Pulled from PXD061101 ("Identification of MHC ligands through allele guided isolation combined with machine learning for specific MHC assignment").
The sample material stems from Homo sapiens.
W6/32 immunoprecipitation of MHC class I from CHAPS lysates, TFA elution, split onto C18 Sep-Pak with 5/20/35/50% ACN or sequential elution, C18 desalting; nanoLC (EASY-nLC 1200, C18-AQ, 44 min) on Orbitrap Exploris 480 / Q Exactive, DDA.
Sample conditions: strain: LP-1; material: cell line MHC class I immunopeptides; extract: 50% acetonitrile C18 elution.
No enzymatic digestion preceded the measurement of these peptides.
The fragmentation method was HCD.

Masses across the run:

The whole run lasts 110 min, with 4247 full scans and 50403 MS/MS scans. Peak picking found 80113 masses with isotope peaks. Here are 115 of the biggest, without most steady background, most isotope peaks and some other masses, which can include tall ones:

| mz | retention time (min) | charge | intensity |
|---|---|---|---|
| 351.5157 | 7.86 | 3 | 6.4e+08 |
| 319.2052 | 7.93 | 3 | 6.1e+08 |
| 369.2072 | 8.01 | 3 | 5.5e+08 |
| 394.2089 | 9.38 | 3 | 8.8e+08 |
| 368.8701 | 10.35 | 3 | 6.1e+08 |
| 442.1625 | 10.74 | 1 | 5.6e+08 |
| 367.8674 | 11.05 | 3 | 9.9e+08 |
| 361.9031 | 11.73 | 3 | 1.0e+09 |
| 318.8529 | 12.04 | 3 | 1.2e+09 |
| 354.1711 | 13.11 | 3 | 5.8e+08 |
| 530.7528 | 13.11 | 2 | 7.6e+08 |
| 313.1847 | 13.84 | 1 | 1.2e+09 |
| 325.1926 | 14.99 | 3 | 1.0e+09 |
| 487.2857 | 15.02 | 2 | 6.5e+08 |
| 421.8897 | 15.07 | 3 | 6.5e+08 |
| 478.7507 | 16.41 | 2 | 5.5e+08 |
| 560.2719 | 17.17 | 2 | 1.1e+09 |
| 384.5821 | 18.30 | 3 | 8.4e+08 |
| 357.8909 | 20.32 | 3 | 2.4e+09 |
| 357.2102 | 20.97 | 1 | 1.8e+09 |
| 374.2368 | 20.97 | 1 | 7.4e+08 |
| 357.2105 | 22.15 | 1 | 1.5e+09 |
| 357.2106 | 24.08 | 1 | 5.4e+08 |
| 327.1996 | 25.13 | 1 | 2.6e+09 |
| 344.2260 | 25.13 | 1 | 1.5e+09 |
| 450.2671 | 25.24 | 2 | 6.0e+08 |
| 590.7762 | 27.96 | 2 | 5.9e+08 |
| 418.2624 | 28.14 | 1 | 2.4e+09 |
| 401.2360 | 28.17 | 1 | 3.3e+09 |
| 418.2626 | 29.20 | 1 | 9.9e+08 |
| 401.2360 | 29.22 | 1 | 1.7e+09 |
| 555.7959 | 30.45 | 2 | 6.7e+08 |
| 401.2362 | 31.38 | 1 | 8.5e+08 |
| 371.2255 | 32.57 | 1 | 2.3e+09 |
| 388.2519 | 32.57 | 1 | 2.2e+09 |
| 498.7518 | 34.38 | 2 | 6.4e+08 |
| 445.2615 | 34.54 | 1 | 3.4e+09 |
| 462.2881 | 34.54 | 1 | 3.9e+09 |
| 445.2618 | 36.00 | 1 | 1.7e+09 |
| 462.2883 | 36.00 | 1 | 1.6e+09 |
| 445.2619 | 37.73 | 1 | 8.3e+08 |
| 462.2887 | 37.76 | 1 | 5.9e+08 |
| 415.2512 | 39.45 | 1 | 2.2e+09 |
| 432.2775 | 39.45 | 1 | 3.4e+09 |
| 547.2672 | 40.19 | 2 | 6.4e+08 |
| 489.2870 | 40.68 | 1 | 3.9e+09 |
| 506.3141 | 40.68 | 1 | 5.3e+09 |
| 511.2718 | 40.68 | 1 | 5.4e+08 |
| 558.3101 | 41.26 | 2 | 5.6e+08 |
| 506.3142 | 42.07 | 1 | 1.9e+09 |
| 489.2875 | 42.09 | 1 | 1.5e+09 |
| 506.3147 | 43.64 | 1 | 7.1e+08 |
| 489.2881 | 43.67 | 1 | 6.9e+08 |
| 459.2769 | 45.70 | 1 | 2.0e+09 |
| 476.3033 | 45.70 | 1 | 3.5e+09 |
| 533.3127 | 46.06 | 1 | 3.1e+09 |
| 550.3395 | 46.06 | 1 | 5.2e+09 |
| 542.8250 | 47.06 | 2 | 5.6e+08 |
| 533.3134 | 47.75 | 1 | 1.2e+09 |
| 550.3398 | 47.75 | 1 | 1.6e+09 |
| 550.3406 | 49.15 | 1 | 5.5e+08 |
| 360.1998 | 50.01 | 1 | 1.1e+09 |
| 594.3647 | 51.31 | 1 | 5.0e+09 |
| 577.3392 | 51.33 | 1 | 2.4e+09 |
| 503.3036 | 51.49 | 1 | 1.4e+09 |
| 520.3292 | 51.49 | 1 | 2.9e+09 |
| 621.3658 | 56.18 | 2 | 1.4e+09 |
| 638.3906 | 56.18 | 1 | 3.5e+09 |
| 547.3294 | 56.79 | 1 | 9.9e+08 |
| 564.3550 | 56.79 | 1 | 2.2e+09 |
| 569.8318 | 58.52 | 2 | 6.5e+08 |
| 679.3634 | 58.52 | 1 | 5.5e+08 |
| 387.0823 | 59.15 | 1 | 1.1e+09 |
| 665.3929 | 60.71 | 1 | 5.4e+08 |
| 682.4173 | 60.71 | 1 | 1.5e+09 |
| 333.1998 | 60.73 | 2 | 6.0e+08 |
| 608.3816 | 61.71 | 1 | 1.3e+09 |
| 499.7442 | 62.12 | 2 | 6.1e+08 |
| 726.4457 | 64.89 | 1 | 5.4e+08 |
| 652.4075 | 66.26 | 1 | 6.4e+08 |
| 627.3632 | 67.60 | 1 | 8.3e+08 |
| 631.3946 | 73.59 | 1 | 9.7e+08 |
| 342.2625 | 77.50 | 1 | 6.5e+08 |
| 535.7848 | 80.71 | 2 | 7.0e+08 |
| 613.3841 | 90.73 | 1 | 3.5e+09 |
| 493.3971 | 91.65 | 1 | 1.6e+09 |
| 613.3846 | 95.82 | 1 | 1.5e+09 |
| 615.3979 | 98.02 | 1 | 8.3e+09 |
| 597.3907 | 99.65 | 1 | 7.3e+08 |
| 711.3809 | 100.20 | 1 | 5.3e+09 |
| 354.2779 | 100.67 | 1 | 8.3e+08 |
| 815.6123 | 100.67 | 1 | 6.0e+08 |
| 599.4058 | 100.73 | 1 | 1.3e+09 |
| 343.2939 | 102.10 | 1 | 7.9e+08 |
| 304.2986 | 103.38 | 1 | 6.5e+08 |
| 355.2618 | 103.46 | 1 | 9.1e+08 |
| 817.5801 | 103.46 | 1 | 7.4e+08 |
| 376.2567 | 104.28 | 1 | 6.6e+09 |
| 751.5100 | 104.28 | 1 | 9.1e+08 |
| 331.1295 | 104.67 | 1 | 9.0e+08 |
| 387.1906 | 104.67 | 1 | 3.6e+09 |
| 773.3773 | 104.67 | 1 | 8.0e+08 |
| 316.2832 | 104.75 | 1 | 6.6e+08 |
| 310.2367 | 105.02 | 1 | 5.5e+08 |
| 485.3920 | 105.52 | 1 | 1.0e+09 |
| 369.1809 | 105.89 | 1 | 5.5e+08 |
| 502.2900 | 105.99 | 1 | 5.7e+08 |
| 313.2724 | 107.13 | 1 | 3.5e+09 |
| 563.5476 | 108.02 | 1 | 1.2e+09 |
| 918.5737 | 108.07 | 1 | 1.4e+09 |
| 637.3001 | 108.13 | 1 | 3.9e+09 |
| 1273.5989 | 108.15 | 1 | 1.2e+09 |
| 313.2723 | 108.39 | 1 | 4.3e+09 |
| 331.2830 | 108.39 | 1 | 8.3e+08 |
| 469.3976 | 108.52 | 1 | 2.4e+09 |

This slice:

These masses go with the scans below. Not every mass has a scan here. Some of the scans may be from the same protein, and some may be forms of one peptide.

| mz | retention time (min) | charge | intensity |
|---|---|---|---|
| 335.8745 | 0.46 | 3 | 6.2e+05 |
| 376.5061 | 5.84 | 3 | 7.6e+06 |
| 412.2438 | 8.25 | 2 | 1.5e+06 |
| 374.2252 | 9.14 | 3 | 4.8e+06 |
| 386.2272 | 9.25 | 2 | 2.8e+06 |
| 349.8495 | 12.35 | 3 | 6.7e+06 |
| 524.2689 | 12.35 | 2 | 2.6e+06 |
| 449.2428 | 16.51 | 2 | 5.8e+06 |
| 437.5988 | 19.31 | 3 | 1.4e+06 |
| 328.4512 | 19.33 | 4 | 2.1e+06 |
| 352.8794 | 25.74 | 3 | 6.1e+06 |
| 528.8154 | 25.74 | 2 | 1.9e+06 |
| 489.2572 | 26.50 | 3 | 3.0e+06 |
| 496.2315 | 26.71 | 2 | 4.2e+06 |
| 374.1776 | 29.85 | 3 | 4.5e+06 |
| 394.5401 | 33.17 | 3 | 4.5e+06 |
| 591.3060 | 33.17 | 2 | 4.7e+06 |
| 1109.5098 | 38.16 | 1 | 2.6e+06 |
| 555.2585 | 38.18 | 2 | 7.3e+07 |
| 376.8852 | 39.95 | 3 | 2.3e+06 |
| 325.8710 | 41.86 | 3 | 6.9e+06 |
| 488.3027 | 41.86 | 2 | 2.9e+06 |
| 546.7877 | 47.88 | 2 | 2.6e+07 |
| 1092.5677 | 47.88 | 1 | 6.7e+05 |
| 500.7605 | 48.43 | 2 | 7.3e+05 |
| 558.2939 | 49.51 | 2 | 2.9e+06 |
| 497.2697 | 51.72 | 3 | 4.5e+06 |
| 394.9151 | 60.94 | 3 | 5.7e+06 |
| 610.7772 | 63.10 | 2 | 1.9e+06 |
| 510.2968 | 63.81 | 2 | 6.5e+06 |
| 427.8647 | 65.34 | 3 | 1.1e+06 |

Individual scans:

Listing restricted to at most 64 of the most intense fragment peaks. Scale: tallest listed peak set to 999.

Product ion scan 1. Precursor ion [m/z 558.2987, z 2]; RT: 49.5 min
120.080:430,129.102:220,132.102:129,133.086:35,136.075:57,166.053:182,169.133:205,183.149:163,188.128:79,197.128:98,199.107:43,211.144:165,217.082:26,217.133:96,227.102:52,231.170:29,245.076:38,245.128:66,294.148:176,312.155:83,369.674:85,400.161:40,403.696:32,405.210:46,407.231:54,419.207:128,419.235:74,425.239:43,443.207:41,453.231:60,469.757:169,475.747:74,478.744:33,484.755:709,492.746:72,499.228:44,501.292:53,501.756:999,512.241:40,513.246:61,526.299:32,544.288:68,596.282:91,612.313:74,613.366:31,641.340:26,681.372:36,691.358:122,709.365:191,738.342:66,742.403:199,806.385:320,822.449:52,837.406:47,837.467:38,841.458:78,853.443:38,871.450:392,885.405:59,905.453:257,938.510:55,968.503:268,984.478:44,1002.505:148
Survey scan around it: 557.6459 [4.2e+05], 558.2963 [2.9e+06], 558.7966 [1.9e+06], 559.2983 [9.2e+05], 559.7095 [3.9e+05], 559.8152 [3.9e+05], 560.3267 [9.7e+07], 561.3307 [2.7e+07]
Marked peaks: y(1) = 166.053, y(2) = 294.148, y(3) = 407.231, y(4) = 544.288, y(5) = 691.358, y(6) = 806.385, y(6)(2+) = 403.696, y(7) = 905.453, y(7)(2+) = 453.231, y(8) = 1002.505, y(8)(2+) = 501.756, b(2) = 211.144, b(4) = 425.239, b(6) = 709.365, b(7) = 822.449, y(7)-64 = 841.458, y(8)-64 = 938.510, y(8)-64(2+) = 469.757, y(8)-18(2+) = 492.746, a(2) = 183.149, a(6) = 681.372, prec-64(2+) = 526.299, internal-PV-28 = 169.133, internal-PV = 197.128, internal-PVD = 312.155, internal-DFH = 400.161, internal-VDFH = 499.228, internal-DFHI = 513.246, internal-PVDFH = 596.282, imm(F) = 120.080
Leading candidate: LPVDFHIKM(ox)
Confidence: confident
Protein: Lethal(3)malignant brain tumor-like protein 2 (L3MBTL2, Q969R5)
Likely interfering peptide: FPEERPEVL (2+, m/z 558.29): y(1) = 132.102, y(2) = 231.170, b(2) = 245.128, y(5) = 613.366, y(6) = 742.403, y(7) = 871.450, b(7) = 885.405, y(8) = 968.503, b(8) = 984.478

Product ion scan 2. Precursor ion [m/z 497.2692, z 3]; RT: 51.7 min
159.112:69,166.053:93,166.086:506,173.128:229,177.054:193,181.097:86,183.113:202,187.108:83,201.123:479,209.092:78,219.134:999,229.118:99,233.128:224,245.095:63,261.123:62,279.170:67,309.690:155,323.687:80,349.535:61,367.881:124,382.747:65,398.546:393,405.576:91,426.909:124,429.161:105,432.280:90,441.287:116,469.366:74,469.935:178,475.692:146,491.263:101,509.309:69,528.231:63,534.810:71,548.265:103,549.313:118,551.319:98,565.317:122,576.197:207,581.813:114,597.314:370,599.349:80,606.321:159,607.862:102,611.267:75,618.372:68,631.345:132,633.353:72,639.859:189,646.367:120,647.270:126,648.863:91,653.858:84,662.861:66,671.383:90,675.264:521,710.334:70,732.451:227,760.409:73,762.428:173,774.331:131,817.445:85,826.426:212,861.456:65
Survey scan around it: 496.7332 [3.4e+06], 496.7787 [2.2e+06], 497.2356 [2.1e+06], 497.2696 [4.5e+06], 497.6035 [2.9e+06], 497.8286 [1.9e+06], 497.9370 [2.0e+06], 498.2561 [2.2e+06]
Marked peaks: y(1) = 166.086, y(2) = 279.170, y(6) = 826.426, y(9)(2+) = 581.813, y(10)(2+) = 631.345, b(2) = 229.118, b(10)(2+) = 606.321, b(11)(2+) = 662.861, y(6)-64 = 762.428, y(10)-64(2+) = 599.349, b(5)-18 = 509.309, b(6)-18 = 646.367, b(6)-18(2+) = 323.687, b(10)-18(2+) = 597.314, b(11)-18(2+) = 653.858, a(2) = 201.123, prec-18(3+) = 491.263, internal-PRFM(ox) = 548.265
Leading candidate: EVVKAHPRFM(ox)LF
Confidence: fairly confident
Protein: Midasin (MDN1, Q9NU22)

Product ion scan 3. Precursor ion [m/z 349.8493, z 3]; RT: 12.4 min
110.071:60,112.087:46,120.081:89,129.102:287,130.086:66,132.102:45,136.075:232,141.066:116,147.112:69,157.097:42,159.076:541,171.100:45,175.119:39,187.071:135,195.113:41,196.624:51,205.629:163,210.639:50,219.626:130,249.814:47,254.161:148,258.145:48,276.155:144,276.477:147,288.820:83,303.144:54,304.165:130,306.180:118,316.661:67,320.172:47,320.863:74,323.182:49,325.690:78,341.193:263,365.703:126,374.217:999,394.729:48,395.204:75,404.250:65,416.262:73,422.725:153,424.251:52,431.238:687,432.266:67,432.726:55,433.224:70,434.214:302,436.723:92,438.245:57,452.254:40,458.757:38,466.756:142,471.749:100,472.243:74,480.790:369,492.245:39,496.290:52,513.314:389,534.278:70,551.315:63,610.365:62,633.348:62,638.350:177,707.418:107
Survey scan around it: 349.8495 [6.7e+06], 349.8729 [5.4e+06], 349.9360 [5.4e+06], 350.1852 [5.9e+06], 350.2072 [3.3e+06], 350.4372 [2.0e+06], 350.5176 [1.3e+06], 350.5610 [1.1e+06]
Marked peaks: y(1) = 175.119, y(3) = 395.204, y(4)(2+) = 276.155, y(5)(2+) = 325.690, y(6)(2+) = 374.217, y(6)(3+) = 249.814, y(7)(2+) = 431.238, y(8)(2+) = 466.756, b(2) = 187.071, y(4)-17 = 534.278, y(5)-17 = 633.348, y(6)-17(2+) = 365.703, y(7)-17(2+) = 422.725, a(2) = 159.076, internal-RY = 320.172, imm(R-17) = 112.087, imm(Y) = 136.075
Leading candidate: DANPVRYGR
Confidence: confident
Protein: Midasin (MDN1, Q9NU22)

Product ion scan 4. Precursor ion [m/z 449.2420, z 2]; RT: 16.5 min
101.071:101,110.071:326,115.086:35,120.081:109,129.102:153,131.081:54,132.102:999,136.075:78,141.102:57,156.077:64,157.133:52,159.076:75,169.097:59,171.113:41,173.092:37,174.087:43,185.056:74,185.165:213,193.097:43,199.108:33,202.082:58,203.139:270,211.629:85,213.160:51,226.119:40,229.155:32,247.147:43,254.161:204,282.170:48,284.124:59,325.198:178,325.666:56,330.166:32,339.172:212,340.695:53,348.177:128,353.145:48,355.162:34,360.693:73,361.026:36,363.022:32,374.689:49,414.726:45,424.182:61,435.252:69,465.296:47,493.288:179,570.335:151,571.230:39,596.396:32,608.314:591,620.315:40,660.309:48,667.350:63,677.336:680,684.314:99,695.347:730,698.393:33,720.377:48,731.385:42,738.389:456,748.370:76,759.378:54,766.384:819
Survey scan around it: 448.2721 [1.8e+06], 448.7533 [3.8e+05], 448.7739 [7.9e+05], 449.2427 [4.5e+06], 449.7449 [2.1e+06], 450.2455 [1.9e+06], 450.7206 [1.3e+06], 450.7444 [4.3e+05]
Marked peaks: y(1) = 132.102, y(2) = 203.139, b(2) = 254.161, b(3) = 325.198, b(4)(2+) = 211.629, b(5) = 493.288, b(5)(2+) = 247.147, b(6) = 608.314, b(7) = 695.347, b(7)(2+) = 348.177, b(8) = 766.384, b(7)-18 = 677.336, b(7)-18(2+) = 339.172, b(8)-18 = 748.370, b(8)-18(2+) = 374.689, a(5) = 465.296, a(7) = 667.350, a(8) = 738.389, internal-SA-28 = 131.081, internal-PA-28 = 141.102, internal-SA = 159.076, internal-PA = 169.097, internal-PAD = 284.124, internal-APAD = 355.162
Leading candidate: RPAPADSAL
Confidence: confident
Protein: KiSS-1 receptor (KISS1R, Q969F8)

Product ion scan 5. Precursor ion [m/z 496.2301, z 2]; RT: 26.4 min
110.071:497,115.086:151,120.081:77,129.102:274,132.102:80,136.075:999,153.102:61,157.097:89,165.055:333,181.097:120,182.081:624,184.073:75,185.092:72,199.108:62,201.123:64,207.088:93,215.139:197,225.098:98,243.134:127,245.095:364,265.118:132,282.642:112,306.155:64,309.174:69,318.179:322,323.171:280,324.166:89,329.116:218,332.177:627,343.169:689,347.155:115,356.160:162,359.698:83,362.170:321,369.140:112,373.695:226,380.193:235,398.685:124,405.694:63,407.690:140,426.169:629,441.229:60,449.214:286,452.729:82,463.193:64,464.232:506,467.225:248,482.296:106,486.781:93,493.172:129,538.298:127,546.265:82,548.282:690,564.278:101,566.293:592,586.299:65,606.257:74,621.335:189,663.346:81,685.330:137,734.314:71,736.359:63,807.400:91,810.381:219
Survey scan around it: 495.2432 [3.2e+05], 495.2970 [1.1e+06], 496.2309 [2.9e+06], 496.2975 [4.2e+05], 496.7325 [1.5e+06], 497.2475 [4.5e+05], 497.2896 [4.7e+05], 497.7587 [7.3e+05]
Marked peaks: y(1) = 182.081, y(2) = 329.116, y(3) = 426.169, b(2) = 243.134, b(3) = 380.193, b(4) = 467.225, b(5) = 566.293, b(6) = 663.346, b(6)(2+) = 332.177, b(7) = 810.381, b(7)(2+) = 405.694, y(2)-64 = 265.118, y(3)-64 = 362.170, y(6)-64 = 685.330, b(4)-18 = 449.214, b(5)-18 = 548.282, b(6)-18(2+) = 323.171, a(2) = 215.139, a(5) = 538.298, prec-64(2+) = 464.232, internal-HS-18 = 207.088, internal-HS = 225.098, internal-PM(ox) = 245.095, internal-HSV-18 = 306.155, internal-HSV = 324.166, imm(H) = 110.071, imm(Y) = 136.075
Leading candidate: LEHSVPM(ox)Y
Confidence: confident
Protein: Intermembrane lipid transfer protein VPS13B (VPS13B, Q7Z7G8)

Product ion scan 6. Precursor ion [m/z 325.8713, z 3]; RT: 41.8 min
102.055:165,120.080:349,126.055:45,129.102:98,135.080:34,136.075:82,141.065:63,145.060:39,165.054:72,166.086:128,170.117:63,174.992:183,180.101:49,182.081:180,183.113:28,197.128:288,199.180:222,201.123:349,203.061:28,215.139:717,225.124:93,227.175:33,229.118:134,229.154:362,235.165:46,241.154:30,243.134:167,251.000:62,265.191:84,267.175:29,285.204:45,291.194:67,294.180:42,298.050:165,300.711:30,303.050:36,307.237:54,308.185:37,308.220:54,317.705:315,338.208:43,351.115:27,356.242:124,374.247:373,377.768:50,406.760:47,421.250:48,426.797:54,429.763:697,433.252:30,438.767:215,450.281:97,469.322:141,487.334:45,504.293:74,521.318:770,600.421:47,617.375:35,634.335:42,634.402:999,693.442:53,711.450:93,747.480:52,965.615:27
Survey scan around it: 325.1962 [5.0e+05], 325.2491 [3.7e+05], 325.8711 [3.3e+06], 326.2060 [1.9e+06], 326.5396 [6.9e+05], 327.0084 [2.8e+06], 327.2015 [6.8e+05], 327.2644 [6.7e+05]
Marked peaks: y(1) = 166.086, y(2) = 294.180, y(3) = 450.281, y(4) = 521.318, y(5) = 634.402, y(5)(2+) = 317.705, y(6) = 747.480, y(6)(2+) = 374.247, y(7)(2+) = 438.767, b(2) = 229.118, y(3)-17 = 433.252, y(4)-17 = 504.293, y(5)-17 = 617.375, y(7)-18(2+) = 429.763, a(2) = 201.123, internal-LL-28 = 199.180, internal-EL-28 = 215.139, internal-EL-18 = 225.124, internal-LL = 227.175, internal-EL = 243.134, internal-RK = 285.204, internal-ARK = 356.242, internal-LARK = 469.322, imm(E) = 102.055, imm(F) = 120.080
Leading candidate: VELLARKF
Confidence: confident
Protein: ATP-binding cassette sub-family F member 3 (ABCF3, Q9NUQ8)

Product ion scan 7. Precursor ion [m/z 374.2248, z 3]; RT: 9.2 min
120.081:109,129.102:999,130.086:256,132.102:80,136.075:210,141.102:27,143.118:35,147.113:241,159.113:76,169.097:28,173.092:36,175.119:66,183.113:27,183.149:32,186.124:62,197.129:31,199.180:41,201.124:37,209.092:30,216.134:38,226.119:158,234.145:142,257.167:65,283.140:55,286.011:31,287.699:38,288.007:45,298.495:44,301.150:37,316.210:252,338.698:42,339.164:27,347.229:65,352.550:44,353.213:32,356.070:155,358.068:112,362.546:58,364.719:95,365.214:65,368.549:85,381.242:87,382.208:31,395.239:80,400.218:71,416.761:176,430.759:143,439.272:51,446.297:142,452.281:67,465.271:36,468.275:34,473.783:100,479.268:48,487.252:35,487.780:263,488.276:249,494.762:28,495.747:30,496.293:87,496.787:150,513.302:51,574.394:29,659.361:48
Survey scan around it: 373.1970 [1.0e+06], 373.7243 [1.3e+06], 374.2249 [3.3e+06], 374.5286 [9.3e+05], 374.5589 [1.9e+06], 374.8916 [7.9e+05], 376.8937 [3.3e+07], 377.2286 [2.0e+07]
Marked peaks: y(1) = 147.113, b(4)(2+) = 257.167, b(5)(2+) = 338.698, b(6)(2+) = 395.239, b(7)(2+) = 430.759, b(8)(2+) = 487.780, y(1)-18 = 129.102, y(1)-17 = 130.086, b(5)-17 = 659.361, b(8)-17(2+) = 479.268, prec-17(3+) = 368.549, imm(Y) = 136.075
Leading candidate: RISRYLANK
Confidence: confident
Protein: Nucleolar protein 56 (NOP56, O00567)

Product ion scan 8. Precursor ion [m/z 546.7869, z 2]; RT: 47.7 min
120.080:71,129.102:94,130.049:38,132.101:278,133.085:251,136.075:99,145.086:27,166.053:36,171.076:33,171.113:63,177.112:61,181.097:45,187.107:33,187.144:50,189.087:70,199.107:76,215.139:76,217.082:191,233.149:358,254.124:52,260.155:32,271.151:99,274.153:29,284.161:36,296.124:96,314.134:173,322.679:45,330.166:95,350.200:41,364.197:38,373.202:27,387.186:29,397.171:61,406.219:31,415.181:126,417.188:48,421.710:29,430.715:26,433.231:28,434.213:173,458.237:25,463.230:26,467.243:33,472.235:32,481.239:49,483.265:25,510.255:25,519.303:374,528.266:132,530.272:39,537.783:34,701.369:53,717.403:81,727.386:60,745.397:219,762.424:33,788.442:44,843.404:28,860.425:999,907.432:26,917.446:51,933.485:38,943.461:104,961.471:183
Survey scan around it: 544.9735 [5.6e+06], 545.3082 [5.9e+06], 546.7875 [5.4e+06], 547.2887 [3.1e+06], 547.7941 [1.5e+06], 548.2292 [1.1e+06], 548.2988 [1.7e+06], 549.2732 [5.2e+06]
Marked peaks: y(1) = 132.101, y(2) = 233.149, b(2) = 271.151, b(3) = 434.213, b(4)(2+) = 274.153, b(5)(2+) = 322.679, b(6) = 745.397, b(6)(2+) = 373.202, b(7) = 860.425, b(7)(2+) = 430.715, b(8) = 961.471, b(8)(2+) = 481.239, y(2)-18 = 215.139, y(3)-18 = 330.166, y(5)-18 = 528.266, b(2)-17 = 254.124, b(3)-17 = 417.188, b(4)-17 = 530.272, b(6)-18 = 727.386, b(6)-18(2+) = 364.197, b(7)-17 = 843.404, b(7)-18(2+) = 421.710, b(8)-18 = 943.461, b(8)-18(2+) = 472.235, a(3) = 406.219, a(6) = 717.403, prec-18(2+) = 537.783, internal-PT-28 = 171.113, internal-PT-18 = 181.097, internal-TD-28 = 189.087, internal-PT = 199.107, internal-TD = 217.082, internal-PTD-18 = 296.124, internal-PTD = 314.134, internal-PTDT = 415.181, imm(Y) = 136.075
Leading candidate: NRYLPTDTL
Confidence: confident
Protein: Activity-dependent neuroprotector homeobox protein (ADNP, Q9H2P0)

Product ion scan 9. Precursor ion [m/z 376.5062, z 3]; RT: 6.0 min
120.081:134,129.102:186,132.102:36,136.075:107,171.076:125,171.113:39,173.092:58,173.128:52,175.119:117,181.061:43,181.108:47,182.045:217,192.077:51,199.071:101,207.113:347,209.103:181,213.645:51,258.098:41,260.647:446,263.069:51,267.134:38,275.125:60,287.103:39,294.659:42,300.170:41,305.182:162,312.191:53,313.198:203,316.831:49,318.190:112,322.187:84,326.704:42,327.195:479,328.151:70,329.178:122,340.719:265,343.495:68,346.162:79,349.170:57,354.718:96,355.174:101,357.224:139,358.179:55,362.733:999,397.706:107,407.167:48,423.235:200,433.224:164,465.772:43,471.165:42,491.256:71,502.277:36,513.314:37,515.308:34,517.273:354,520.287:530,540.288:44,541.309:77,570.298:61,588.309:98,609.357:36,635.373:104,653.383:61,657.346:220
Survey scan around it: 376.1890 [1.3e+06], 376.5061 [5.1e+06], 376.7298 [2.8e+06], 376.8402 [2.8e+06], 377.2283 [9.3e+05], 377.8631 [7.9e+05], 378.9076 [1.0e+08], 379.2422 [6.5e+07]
Marked peaks: y(1) = 175.119, y(2) = 322.187, y(3) = 423.235, y(4) = 520.287, y(4)(2+) = 260.647, y(5) = 657.346, y(5)(2+) = 329.178, y(6)(2+) = 397.706, y(7)(2+) = 433.224, b(2) = 263.069, b(4) = 471.165, y(4)-18 = 502.277, b(2)-64 = 199.071, b(4)-64 = 407.167, prec-64(3+) = 355.174, internal-AHH = 346.162, imm(F) = 120.081
Leading candidate: DM(ox)AHHPTFR
Confidence: confident
Protein: Lethal(3)malignant brain tumor-like protein 2 (L3MBTL2, Q969R5)

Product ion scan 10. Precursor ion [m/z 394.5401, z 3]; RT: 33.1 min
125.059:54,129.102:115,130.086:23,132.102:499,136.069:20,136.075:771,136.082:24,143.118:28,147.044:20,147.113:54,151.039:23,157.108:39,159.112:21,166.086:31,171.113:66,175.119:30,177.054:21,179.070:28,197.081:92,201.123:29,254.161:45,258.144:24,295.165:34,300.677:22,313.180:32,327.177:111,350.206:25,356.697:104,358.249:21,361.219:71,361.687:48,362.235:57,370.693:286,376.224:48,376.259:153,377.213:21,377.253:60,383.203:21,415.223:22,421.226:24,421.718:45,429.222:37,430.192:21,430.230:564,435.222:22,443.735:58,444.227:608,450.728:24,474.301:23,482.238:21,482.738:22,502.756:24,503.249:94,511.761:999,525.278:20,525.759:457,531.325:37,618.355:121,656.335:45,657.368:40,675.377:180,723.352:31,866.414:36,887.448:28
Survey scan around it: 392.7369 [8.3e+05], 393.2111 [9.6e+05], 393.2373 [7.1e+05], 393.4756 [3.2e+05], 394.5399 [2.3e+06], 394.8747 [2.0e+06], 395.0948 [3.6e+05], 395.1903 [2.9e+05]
Marked peaks: y(1) = 132.102, y(2) = 295.165, b(2) = 254.161, b(3) = 383.203, b(5)(2+) = 327.177, b(6)(2+) = 370.693, b(7) = 887.448, b(7)(2+) = 444.227, b(8)(2+) = 525.759, b(6)-17 = 723.352, b(6)-18(2+) = 361.687, b(7)-18(2+) = 435.222, imm(Y) = 136.075
Leading candidate: RPENRSFYL
Confidence: confident
Protein: Ribosome quality control complex subunit TCF25 (TCF25, Q9BQ70)

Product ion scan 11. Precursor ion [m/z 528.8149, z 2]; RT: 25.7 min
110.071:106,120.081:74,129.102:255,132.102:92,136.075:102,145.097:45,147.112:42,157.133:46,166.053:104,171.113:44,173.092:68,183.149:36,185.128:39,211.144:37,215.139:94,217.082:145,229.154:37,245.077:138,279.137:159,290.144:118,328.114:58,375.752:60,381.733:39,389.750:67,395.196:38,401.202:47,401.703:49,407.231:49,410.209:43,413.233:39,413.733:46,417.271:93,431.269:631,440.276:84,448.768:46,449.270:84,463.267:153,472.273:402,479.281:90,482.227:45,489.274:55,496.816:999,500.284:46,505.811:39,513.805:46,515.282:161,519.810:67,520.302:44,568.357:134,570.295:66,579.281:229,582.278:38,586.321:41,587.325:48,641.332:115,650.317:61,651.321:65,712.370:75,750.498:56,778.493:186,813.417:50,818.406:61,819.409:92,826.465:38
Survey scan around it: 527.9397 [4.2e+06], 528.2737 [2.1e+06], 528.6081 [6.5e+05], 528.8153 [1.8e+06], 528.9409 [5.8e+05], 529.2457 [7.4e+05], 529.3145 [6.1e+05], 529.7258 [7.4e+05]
Marked peaks: y(1) = 132.102, y(2) = 279.137, y(4) = 489.274, y(8)(2+) = 479.281, b(5) = 568.357, b(7) = 778.493, b(7)(2+) = 389.750, b(8)(2+) = 463.267, y(2)-64 = 215.139, a(7) = 750.498, prec-64(2+) = 496.816, prec-18(2+) = 519.810, prec-17(2+) = 520.302
Leading candidate: VPRSKPLM(ox)L
Confidence: confident
Protein: Activity-dependent neuroprotector homeobox protein (ADNP, Q9H2P0)

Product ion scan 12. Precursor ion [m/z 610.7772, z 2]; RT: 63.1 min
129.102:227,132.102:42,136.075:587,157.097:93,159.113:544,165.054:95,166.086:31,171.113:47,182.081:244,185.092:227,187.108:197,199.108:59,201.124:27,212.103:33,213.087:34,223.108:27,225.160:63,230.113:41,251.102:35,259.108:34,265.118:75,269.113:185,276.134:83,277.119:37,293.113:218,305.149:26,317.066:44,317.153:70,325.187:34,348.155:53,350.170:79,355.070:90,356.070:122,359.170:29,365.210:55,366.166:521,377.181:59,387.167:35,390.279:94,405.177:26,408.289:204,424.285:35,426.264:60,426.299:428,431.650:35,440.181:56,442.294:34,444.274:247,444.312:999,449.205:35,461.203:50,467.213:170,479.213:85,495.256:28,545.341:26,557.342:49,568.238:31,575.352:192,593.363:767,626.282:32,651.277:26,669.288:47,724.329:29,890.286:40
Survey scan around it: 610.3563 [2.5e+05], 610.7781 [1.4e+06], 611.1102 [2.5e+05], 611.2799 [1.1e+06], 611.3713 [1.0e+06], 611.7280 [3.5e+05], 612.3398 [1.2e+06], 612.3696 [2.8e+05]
Marked peaks: y(1) = 182.081, y(2) = 269.113, y(3) = 366.166, y(4) = 467.213, b(2) = 187.108, b(3) = 350.170, b(4) = 479.213, b(5) = 626.282, y(2)-18 = 251.102, y(3)-18 = 348.155, y(4)-18 = 449.205, y(6)-18 = 724.329, b(4)-18 = 461.203, a(2) = 159.113, internal-FQT-18 = 359.170, internal-FQT = 377.181, internal-EFQ-18 = 387.167, internal-EFQ = 405.177, internal-YEF = 440.181, internal-YEFQ = 568.238, imm(Y) = 136.075
Leading candidate: SVYEFQTPSY
Confidence: confident
Protein: DNA-binding protein RFX7 (RFX7, Q2KHR2)

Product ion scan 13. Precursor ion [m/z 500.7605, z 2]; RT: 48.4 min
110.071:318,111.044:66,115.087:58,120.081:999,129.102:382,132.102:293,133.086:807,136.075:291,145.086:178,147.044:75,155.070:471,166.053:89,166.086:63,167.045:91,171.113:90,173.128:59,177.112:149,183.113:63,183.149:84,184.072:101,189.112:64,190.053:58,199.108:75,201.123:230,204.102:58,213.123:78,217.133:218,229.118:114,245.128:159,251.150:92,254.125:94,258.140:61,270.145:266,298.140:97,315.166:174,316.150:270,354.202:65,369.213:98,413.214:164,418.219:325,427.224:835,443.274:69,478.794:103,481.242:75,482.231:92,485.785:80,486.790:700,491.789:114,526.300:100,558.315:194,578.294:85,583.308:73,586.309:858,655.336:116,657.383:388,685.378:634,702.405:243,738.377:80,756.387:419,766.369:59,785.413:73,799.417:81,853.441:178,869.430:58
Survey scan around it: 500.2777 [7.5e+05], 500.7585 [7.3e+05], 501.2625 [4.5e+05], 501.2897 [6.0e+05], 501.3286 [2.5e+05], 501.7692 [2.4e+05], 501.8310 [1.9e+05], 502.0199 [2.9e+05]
Marked peaks: y(1) = 132.102, y(4) = 413.214, y(5) = 526.300, y(6) = 655.336, y(7) = 756.387, y(8) = 853.441, y(8)(2+) = 427.224, b(2) = 245.128, y(2)-18 = 171.113, y(7)-18 = 738.377, y(8)-18(2+) = 418.219, a(2) = 217.133, internal-TEIH = 481.242, internal-PTEIH = 578.294, imm(H) = 110.071, imm(F) = 120.081
Leading candidate: FPTEIHSGL
Confidence: confident
Protein: Alpha-1,3-mannosyl-glycoprotein 4-beta-N-acetylglucosaminyltransferase B (MGAT4B, Q9UQ53)

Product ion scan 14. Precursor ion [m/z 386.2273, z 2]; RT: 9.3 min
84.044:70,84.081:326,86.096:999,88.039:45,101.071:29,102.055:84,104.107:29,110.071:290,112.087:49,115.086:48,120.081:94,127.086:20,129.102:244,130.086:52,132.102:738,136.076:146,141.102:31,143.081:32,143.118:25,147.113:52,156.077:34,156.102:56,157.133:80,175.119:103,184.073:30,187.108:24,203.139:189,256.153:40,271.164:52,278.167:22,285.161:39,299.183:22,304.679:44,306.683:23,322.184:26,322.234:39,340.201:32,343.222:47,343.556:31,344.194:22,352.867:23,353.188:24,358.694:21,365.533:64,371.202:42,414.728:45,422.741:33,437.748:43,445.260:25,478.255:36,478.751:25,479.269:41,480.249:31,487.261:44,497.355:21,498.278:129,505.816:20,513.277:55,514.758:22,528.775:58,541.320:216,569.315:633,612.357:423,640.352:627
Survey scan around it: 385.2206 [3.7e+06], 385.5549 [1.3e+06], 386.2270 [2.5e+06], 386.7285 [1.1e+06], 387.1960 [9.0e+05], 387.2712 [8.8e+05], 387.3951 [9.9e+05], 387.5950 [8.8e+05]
Marked peaks: y(1) = 132.102, y(2) = 203.139, b(2) = 143.081, b(3) = 299.183, b(6) = 498.278, b(7) = 569.315, b(7)(2+) = 285.161, b(8) = 640.352, a(2) = 115.086, a(7) = 541.320, a(8) = 612.357, imm(L/I) = 86.096, imm(R-17) = 112.087
Leading candidate: AARAAGAAI
Confidence: leaning
Protein: POZ-, AT hook-, and zinc finger-containing protein 1 (PATZ1, Q9HBE1), if the peptide is right

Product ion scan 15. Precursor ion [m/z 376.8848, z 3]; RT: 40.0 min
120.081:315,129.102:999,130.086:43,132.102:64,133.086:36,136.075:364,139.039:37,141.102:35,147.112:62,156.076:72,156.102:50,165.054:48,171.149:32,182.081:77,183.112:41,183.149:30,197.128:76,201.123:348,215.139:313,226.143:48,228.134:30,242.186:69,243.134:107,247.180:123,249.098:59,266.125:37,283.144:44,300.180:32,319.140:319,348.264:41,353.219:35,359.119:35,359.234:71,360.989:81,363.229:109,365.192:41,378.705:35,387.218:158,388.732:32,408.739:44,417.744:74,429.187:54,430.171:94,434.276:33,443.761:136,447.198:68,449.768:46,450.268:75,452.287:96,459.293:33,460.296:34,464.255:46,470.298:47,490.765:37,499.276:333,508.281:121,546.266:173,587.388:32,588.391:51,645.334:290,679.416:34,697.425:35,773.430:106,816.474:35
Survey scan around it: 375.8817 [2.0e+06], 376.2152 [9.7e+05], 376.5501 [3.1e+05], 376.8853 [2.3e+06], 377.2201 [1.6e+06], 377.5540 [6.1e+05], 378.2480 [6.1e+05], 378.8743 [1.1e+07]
Marked peaks: y(1) = 182.081, y(2) = 319.140, y(3) = 447.198, y(4) = 546.266, y(5) = 645.334, y(6) = 773.430, y(6)(2+) = 387.218, y(7)(2+) = 443.761, y(8)(2+) = 508.281, b(2) = 243.134, y(3)-18 = 429.187, y(3)-17 = 430.171, y(6)-17(2+) = 378.705, y(8)-18(2+) = 499.276, a(2) = 215.139, internal-VQ = 228.134, internal-LK = 242.186, internal-QH = 266.125, internal-VQH = 365.192, internal-ELKV = 470.298, imm(Y) = 136.075
Leading candidate: IELKVVQHY
Confidence: confident
Protein: Intermembrane lipid transfer protein VPS13B (VPS13B, Q7Z7G8)

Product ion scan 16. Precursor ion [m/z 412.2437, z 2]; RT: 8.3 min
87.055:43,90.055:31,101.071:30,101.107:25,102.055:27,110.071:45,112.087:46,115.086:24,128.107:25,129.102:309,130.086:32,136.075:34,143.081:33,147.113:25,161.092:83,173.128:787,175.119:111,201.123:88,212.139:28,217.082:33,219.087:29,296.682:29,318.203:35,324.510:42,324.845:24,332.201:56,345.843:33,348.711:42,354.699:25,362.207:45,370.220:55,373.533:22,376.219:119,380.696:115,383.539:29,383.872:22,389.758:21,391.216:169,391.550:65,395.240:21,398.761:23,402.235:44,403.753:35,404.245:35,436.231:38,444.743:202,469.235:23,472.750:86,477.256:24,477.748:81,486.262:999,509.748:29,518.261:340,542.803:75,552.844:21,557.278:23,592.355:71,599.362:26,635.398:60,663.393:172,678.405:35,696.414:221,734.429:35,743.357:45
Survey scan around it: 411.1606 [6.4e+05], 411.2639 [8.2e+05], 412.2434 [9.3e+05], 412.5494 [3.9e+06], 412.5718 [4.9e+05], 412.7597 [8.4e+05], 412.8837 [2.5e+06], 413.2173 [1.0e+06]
Marked peaks: none made
Leading candidate: no confident match

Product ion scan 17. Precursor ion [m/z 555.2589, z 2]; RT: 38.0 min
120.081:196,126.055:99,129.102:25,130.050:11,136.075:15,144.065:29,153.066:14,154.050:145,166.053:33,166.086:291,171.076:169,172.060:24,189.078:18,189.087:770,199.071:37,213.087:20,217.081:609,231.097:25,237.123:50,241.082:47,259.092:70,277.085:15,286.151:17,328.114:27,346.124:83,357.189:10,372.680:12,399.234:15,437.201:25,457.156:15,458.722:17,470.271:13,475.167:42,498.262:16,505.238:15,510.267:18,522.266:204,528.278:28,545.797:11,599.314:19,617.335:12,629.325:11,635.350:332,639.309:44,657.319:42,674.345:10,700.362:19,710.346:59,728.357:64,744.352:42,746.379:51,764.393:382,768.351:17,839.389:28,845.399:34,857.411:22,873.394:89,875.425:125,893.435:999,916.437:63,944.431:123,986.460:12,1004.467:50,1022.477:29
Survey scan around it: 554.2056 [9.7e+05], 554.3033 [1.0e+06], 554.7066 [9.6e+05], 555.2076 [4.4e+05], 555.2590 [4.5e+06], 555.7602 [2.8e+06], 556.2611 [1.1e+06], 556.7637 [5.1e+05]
Marked peaks: y(1) = 166.086, y(2) = 237.123, y(4) = 522.266, y(5) = 635.350, y(6) = 764.393, y(7) = 893.435, y(8) = 1022.477, b(2) = 217.081, b(3) = 346.124, b(4) = 475.167, b(6) = 744.352, b(6)(2+) = 372.680, b(7) = 873.394, b(7)(2+) = 437.201, b(8) = 944.431, y(4)-17 = 505.238, y(5)-18 = 617.335, y(6)-18 = 746.379, y(7)-18 = 875.425, y(8)-18 = 1004.467, b(2)-18 = 199.071, b(3)-18 = 328.114, b(4)-18 = 457.156, a(2) = 189.087, a(7) = 845.399, a(8) = 916.437, internal-EE-28 = 231.097, internal-EE-18 = 241.082, internal-EE = 259.092, internal-RE = 286.151, internal-REA = 357.189, internal-EIR = 399.234, internal-IREA = 470.271, internal-EEIR = 528.278, imm(F) = 120.081
Leading candidate: SEEEIREAF
Confidence: confident
Protein: Calmodulin-1 (CALM1, P0DP23)

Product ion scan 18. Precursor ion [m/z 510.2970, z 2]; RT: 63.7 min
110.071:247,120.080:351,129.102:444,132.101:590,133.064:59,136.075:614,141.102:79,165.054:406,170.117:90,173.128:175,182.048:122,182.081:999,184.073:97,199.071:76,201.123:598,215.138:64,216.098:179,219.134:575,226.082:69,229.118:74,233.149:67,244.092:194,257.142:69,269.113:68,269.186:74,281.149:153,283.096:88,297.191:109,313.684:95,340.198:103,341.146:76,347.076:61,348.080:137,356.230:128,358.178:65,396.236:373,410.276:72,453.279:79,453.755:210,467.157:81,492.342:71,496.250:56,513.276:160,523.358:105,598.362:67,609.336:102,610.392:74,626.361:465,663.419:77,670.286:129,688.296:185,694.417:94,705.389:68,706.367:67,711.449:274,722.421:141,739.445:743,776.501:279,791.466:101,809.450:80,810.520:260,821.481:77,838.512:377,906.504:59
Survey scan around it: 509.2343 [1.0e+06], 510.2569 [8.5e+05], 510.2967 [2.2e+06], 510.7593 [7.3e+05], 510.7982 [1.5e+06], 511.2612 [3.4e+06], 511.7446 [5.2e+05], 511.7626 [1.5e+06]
Marked peaks: y(1) = 182.081, y(2) = 281.149, y(5) = 663.419, y(6) = 776.501, y(7)(2+) = 453.279, b(2) = 244.092, b(4) = 513.276, b(4)(2+) = 257.142, b(5) = 626.361, b(5)(2+) = 313.684, b(6) = 739.445, b(7) = 838.512, b(2)-18 = 226.082, b(4)-17 = 496.250, b(5)-17 = 609.336, b(6)-17 = 722.421, b(7)-17 = 821.481, a(2) = 216.098, a(5) = 598.362, a(6) = 711.449, a(7) = 810.520, imm(Y) = 136.075
Leading candidate: NEIRLIVY
Confidence: confident
Protein: Folliculin-interacting protein 2 (FNIP2, Q9P278)

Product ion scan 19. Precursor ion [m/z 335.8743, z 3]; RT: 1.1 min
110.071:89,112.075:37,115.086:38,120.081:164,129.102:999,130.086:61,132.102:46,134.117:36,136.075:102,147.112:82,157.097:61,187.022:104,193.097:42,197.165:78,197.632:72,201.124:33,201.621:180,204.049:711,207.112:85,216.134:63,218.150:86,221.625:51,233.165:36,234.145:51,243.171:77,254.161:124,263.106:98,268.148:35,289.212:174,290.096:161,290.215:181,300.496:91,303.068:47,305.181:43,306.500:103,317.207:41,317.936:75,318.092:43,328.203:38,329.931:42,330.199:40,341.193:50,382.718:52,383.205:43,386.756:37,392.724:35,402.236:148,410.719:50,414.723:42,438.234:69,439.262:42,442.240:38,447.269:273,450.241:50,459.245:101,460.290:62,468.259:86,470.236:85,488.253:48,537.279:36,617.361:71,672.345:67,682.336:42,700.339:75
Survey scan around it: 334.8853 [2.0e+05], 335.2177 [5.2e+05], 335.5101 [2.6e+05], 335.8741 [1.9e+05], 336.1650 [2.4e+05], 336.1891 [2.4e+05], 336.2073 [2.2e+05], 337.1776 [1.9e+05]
Marked peaks: y(1) = 147.112, y(2) = 234.145, y(3) = 305.181, y(4) = 402.236, y(4)(2+) = 201.621, y(6) = 617.361, y(7)(2+) = 382.718, y(8)(2+) = 439.262, y(1)-18 = 129.102, y(1)-17 = 130.086, y(2)-18 = 216.134, prec-17(3+) = 330.199, imm(F) = 120.081
Leading candidate: KLFSKPASK
Confidence: confident
Protein: Lysine-specific demethylase 3A (KDM3A, Q9Y4C1)

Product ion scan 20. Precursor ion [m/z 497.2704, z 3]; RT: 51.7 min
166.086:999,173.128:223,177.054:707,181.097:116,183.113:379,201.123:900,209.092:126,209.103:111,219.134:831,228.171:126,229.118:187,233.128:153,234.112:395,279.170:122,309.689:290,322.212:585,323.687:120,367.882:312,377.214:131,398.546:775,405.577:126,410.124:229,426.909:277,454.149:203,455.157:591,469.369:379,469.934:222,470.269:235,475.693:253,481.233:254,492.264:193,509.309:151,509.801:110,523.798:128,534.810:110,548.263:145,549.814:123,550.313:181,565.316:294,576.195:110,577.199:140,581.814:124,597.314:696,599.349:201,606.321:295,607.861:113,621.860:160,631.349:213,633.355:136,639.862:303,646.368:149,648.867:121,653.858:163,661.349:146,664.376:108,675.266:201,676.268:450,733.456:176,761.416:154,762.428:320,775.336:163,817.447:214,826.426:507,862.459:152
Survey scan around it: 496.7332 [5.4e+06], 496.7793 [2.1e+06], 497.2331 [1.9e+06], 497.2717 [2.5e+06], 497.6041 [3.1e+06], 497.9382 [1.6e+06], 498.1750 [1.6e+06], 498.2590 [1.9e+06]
The same precursor as scan 2 and at about the same time. The peaks in common include that scan's b(2), b(10)(2+), y(1), y(2), y(6), y(9)(2+) and y(10)(2+).
Marked peaks: y(1) = 166.086, y(2) = 279.170, y(6) = 826.426, y(9)(2+) = 581.814, y(10)(2+) = 631.349, b(2) = 229.118, b(6) = 664.376, b(10)(2+) = 606.321, y(6)-64 = 762.428, y(9)-64(2+) = 549.814, y(10)-64(2+) = 599.349, b(5)-18 = 509.309, b(6)-18 = 646.368, b(6)-18(2+) = 323.687, b(9)-18(2+) = 523.798, b(10)-18(2+) = 597.314, b(11)-18(2+) = 653.858, a(2) = 201.123, internal-PRFM(ox) = 548.263, internal-PRFM(ox)L = 661.349
Leading candidate: EVVKAHPRFM(ox)LF
Confidence: confident
Protein: Midasin (MDN1, Q9NU22)

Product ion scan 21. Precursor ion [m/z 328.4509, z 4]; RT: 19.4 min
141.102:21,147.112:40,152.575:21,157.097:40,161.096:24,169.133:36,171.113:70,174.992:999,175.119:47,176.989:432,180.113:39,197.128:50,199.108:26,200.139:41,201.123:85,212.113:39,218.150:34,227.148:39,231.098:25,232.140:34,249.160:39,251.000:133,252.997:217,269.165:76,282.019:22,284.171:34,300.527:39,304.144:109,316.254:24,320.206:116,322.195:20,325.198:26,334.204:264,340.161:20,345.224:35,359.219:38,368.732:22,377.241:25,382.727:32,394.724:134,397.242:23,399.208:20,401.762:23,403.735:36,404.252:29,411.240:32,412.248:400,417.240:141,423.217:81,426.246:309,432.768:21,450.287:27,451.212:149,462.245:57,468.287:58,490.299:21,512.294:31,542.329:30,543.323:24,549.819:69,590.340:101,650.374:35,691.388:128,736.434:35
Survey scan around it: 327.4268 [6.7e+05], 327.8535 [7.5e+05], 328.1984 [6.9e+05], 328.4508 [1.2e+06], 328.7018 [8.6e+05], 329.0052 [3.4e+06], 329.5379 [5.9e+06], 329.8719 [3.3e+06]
Marked peaks: y(1) = 147.112, y(2) = 218.150, y(6) = 736.434, y(7)(2+) = 432.768, y(8)(2+) = 468.287, y(9)(2+) = 549.819, y(2)-18 = 200.139, y(2)-17 = 201.123
Leading candidate: VLYAKNKYLAK
Confidence: fairly confident
Protein: Protein arginine N-methyltransferase 3 (PRMT3, O60678)

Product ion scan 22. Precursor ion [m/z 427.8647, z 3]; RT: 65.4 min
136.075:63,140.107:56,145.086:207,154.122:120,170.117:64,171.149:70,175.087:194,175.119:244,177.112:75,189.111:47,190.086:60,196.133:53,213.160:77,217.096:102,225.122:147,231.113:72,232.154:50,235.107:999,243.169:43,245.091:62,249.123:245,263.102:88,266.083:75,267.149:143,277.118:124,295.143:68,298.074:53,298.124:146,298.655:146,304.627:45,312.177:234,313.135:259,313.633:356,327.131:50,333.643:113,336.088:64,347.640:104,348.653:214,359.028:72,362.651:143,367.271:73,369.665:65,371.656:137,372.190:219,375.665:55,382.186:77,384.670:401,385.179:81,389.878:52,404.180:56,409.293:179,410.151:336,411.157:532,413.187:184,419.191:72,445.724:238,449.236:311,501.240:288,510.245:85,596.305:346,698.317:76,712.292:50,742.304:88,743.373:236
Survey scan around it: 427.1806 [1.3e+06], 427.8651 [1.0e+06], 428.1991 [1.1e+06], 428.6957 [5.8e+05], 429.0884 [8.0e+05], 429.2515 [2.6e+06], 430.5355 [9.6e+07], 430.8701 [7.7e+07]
Marked peaks: y(1) = 175.119, y(2) = 312.177, y(3) = 449.236, y(3)(2+) = 225.122, y(4) = 596.305, y(4)(2+) = 298.655, y(5) = 743.373, y(5)(2+) = 372.190, y(6)(2+) = 445.724, y(7)(2+) = 510.245, b(2) = 263.102, y(7)-18(2+) = 501.240, b(2)-18 = 245.091, a(2) = 235.107
Leading candidate: DFEFFFHHR
Confidence: confident
Protein: TBC1 domain family member 31 (TBC1D31, Q96DN5)

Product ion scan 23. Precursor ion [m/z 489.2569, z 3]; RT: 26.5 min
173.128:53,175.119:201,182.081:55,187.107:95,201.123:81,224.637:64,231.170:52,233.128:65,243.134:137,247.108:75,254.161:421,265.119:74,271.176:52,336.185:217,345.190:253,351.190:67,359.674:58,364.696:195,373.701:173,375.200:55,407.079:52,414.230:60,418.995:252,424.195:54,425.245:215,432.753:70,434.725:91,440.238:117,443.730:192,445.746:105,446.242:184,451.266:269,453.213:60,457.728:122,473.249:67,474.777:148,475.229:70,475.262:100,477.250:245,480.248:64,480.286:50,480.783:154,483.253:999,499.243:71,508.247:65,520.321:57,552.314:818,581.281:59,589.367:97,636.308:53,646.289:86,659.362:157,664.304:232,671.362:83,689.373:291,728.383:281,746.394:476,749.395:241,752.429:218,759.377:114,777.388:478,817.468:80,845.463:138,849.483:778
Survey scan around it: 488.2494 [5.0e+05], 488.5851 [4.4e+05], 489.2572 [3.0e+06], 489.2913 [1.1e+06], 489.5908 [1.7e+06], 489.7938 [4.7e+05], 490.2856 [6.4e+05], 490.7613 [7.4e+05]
Marked peaks: y(1) = 175.119, y(3) = 451.266, y(4) = 552.314, y(5) = 689.373, y(5)(2+) = 345.190, y(10)(3+) = 446.242, b(5) = 664.304, b(6) = 777.388, b(7)(2+) = 457.728, b(8)(2+) = 508.247, y(2)-17 = 271.176, y(5)-18 = 671.362, y(5)-18(2+) = 336.185, b(5)-18 = 646.289, b(6)-18 = 759.377, b(8)-18(2+) = 499.243, a(2) = 265.119, a(5) = 636.308, a(6) = 749.395, prec-18(3+) = 483.253, internal-SL-28 = 173.128, internal-SL = 201.123
Leading candidate: EYRQSLHTYLR
Confidence: confident
Protein: Nucleolar protein 56 (NOP56, O00567)

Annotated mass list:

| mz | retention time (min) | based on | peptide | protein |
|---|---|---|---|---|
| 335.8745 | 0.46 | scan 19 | KLFSKPASK | KDM3A |
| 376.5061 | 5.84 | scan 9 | DM(ox)AHHPTFR | L3MBTL2 |
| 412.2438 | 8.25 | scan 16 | unknown | - |
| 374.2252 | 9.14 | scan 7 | RISRYLANK | NOP56 |
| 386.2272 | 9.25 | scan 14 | AARAAGAAI (uncertain) | PATZ1, if the peptide is right |
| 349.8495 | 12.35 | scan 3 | DANPVRYGR | MDN1 |
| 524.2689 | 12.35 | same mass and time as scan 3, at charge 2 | DANPVRYGR | MDN1 |
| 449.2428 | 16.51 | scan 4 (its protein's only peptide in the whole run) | RPAPADSAL | KISS1R (rests on one peptide) |
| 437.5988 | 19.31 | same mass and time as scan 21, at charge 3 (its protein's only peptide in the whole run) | VLYAKNKYLAK | PRMT3 (rests on one peptide) |
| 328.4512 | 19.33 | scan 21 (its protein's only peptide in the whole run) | VLYAKNKYLAK | PRMT3 (rests on one peptide) |
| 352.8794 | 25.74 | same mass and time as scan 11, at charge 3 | VPRSKPLM(ox)L | ADNP |
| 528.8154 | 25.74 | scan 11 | VPRSKPLM(ox)L | ADNP |
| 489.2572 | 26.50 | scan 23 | EYRQSLHTYLR | NOP56 |
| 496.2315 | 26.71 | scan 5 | LEHSVPM(ox)Y | VPS13B |
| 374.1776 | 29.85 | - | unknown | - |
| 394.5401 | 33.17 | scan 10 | RPENRSFYL | TCF25 |
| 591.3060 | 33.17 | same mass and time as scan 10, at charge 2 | RPENRSFYL | TCF25 |
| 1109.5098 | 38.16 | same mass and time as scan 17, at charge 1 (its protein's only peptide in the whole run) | SEEEIREAF | CALM1 (rests on one peptide) |
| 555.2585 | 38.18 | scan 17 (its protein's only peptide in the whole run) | SEEEIREAF | CALM1 (rests on one peptide) |
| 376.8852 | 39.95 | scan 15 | IELKVVQHY | VPS13B |
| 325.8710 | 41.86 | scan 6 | VELLARKF | ABCF3 |
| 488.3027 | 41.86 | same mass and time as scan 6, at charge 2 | VELLARKF | ABCF3 |
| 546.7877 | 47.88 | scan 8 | NRYLPTDTL | ADNP |
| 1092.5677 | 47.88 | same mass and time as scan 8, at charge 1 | NRYLPTDTL | ADNP |
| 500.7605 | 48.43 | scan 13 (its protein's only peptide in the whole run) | FPTEIHSGL | MGAT4B (rests on one peptide) |
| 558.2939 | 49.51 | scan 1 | LPVDFHIKM(ox) | L3MBTL2 |
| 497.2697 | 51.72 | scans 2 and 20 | EVVKAHPRFM(ox)LF | MDN1 |
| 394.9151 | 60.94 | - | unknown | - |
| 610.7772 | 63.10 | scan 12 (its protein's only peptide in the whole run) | SVYEFQTPSY | RFX7 (rests on one peptide) |
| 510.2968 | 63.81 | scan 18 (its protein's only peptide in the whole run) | NEIRLIVY | FNIP2 (rests on one peptide) |
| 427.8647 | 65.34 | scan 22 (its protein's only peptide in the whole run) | DFEFFFHHR | TBC1D31 (rests on one peptide) |

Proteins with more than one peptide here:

- Scans 1 and 9: 2 peptides of Lethal(3)malignant brain tumor-like protein 2 (L3MBTL2, Q969R5). These scans cover residues 307-315 and 396-404 of its 705 residues.
- Scans 2, 3 and 20: 2 peptides of Midasin (MDN1, Q9NU22). These scans cover residues 132-140 and 1181-1192 of its 5596 residues.
- Scans 5 and 15: 2 peptides of Intermembrane lipid transfer protein VPS13B (VPS13B, Q7Z7G8). These scans cover residues 700-707 and 2741-2749 of its 4022 residues.
- Scans 7 and 23: 2 peptides of Nucleolar protein 56 (NOP56, O00567). These scans cover residues 276-286 and 367-375 of its 594 residues.
- Scans 8 and 11: 2 peptides of Activity-dependent neuroprotector homeobox protein (ADNP, Q9H2P0). These scans cover residues 262-270 and 495-503 of its 1102 residues.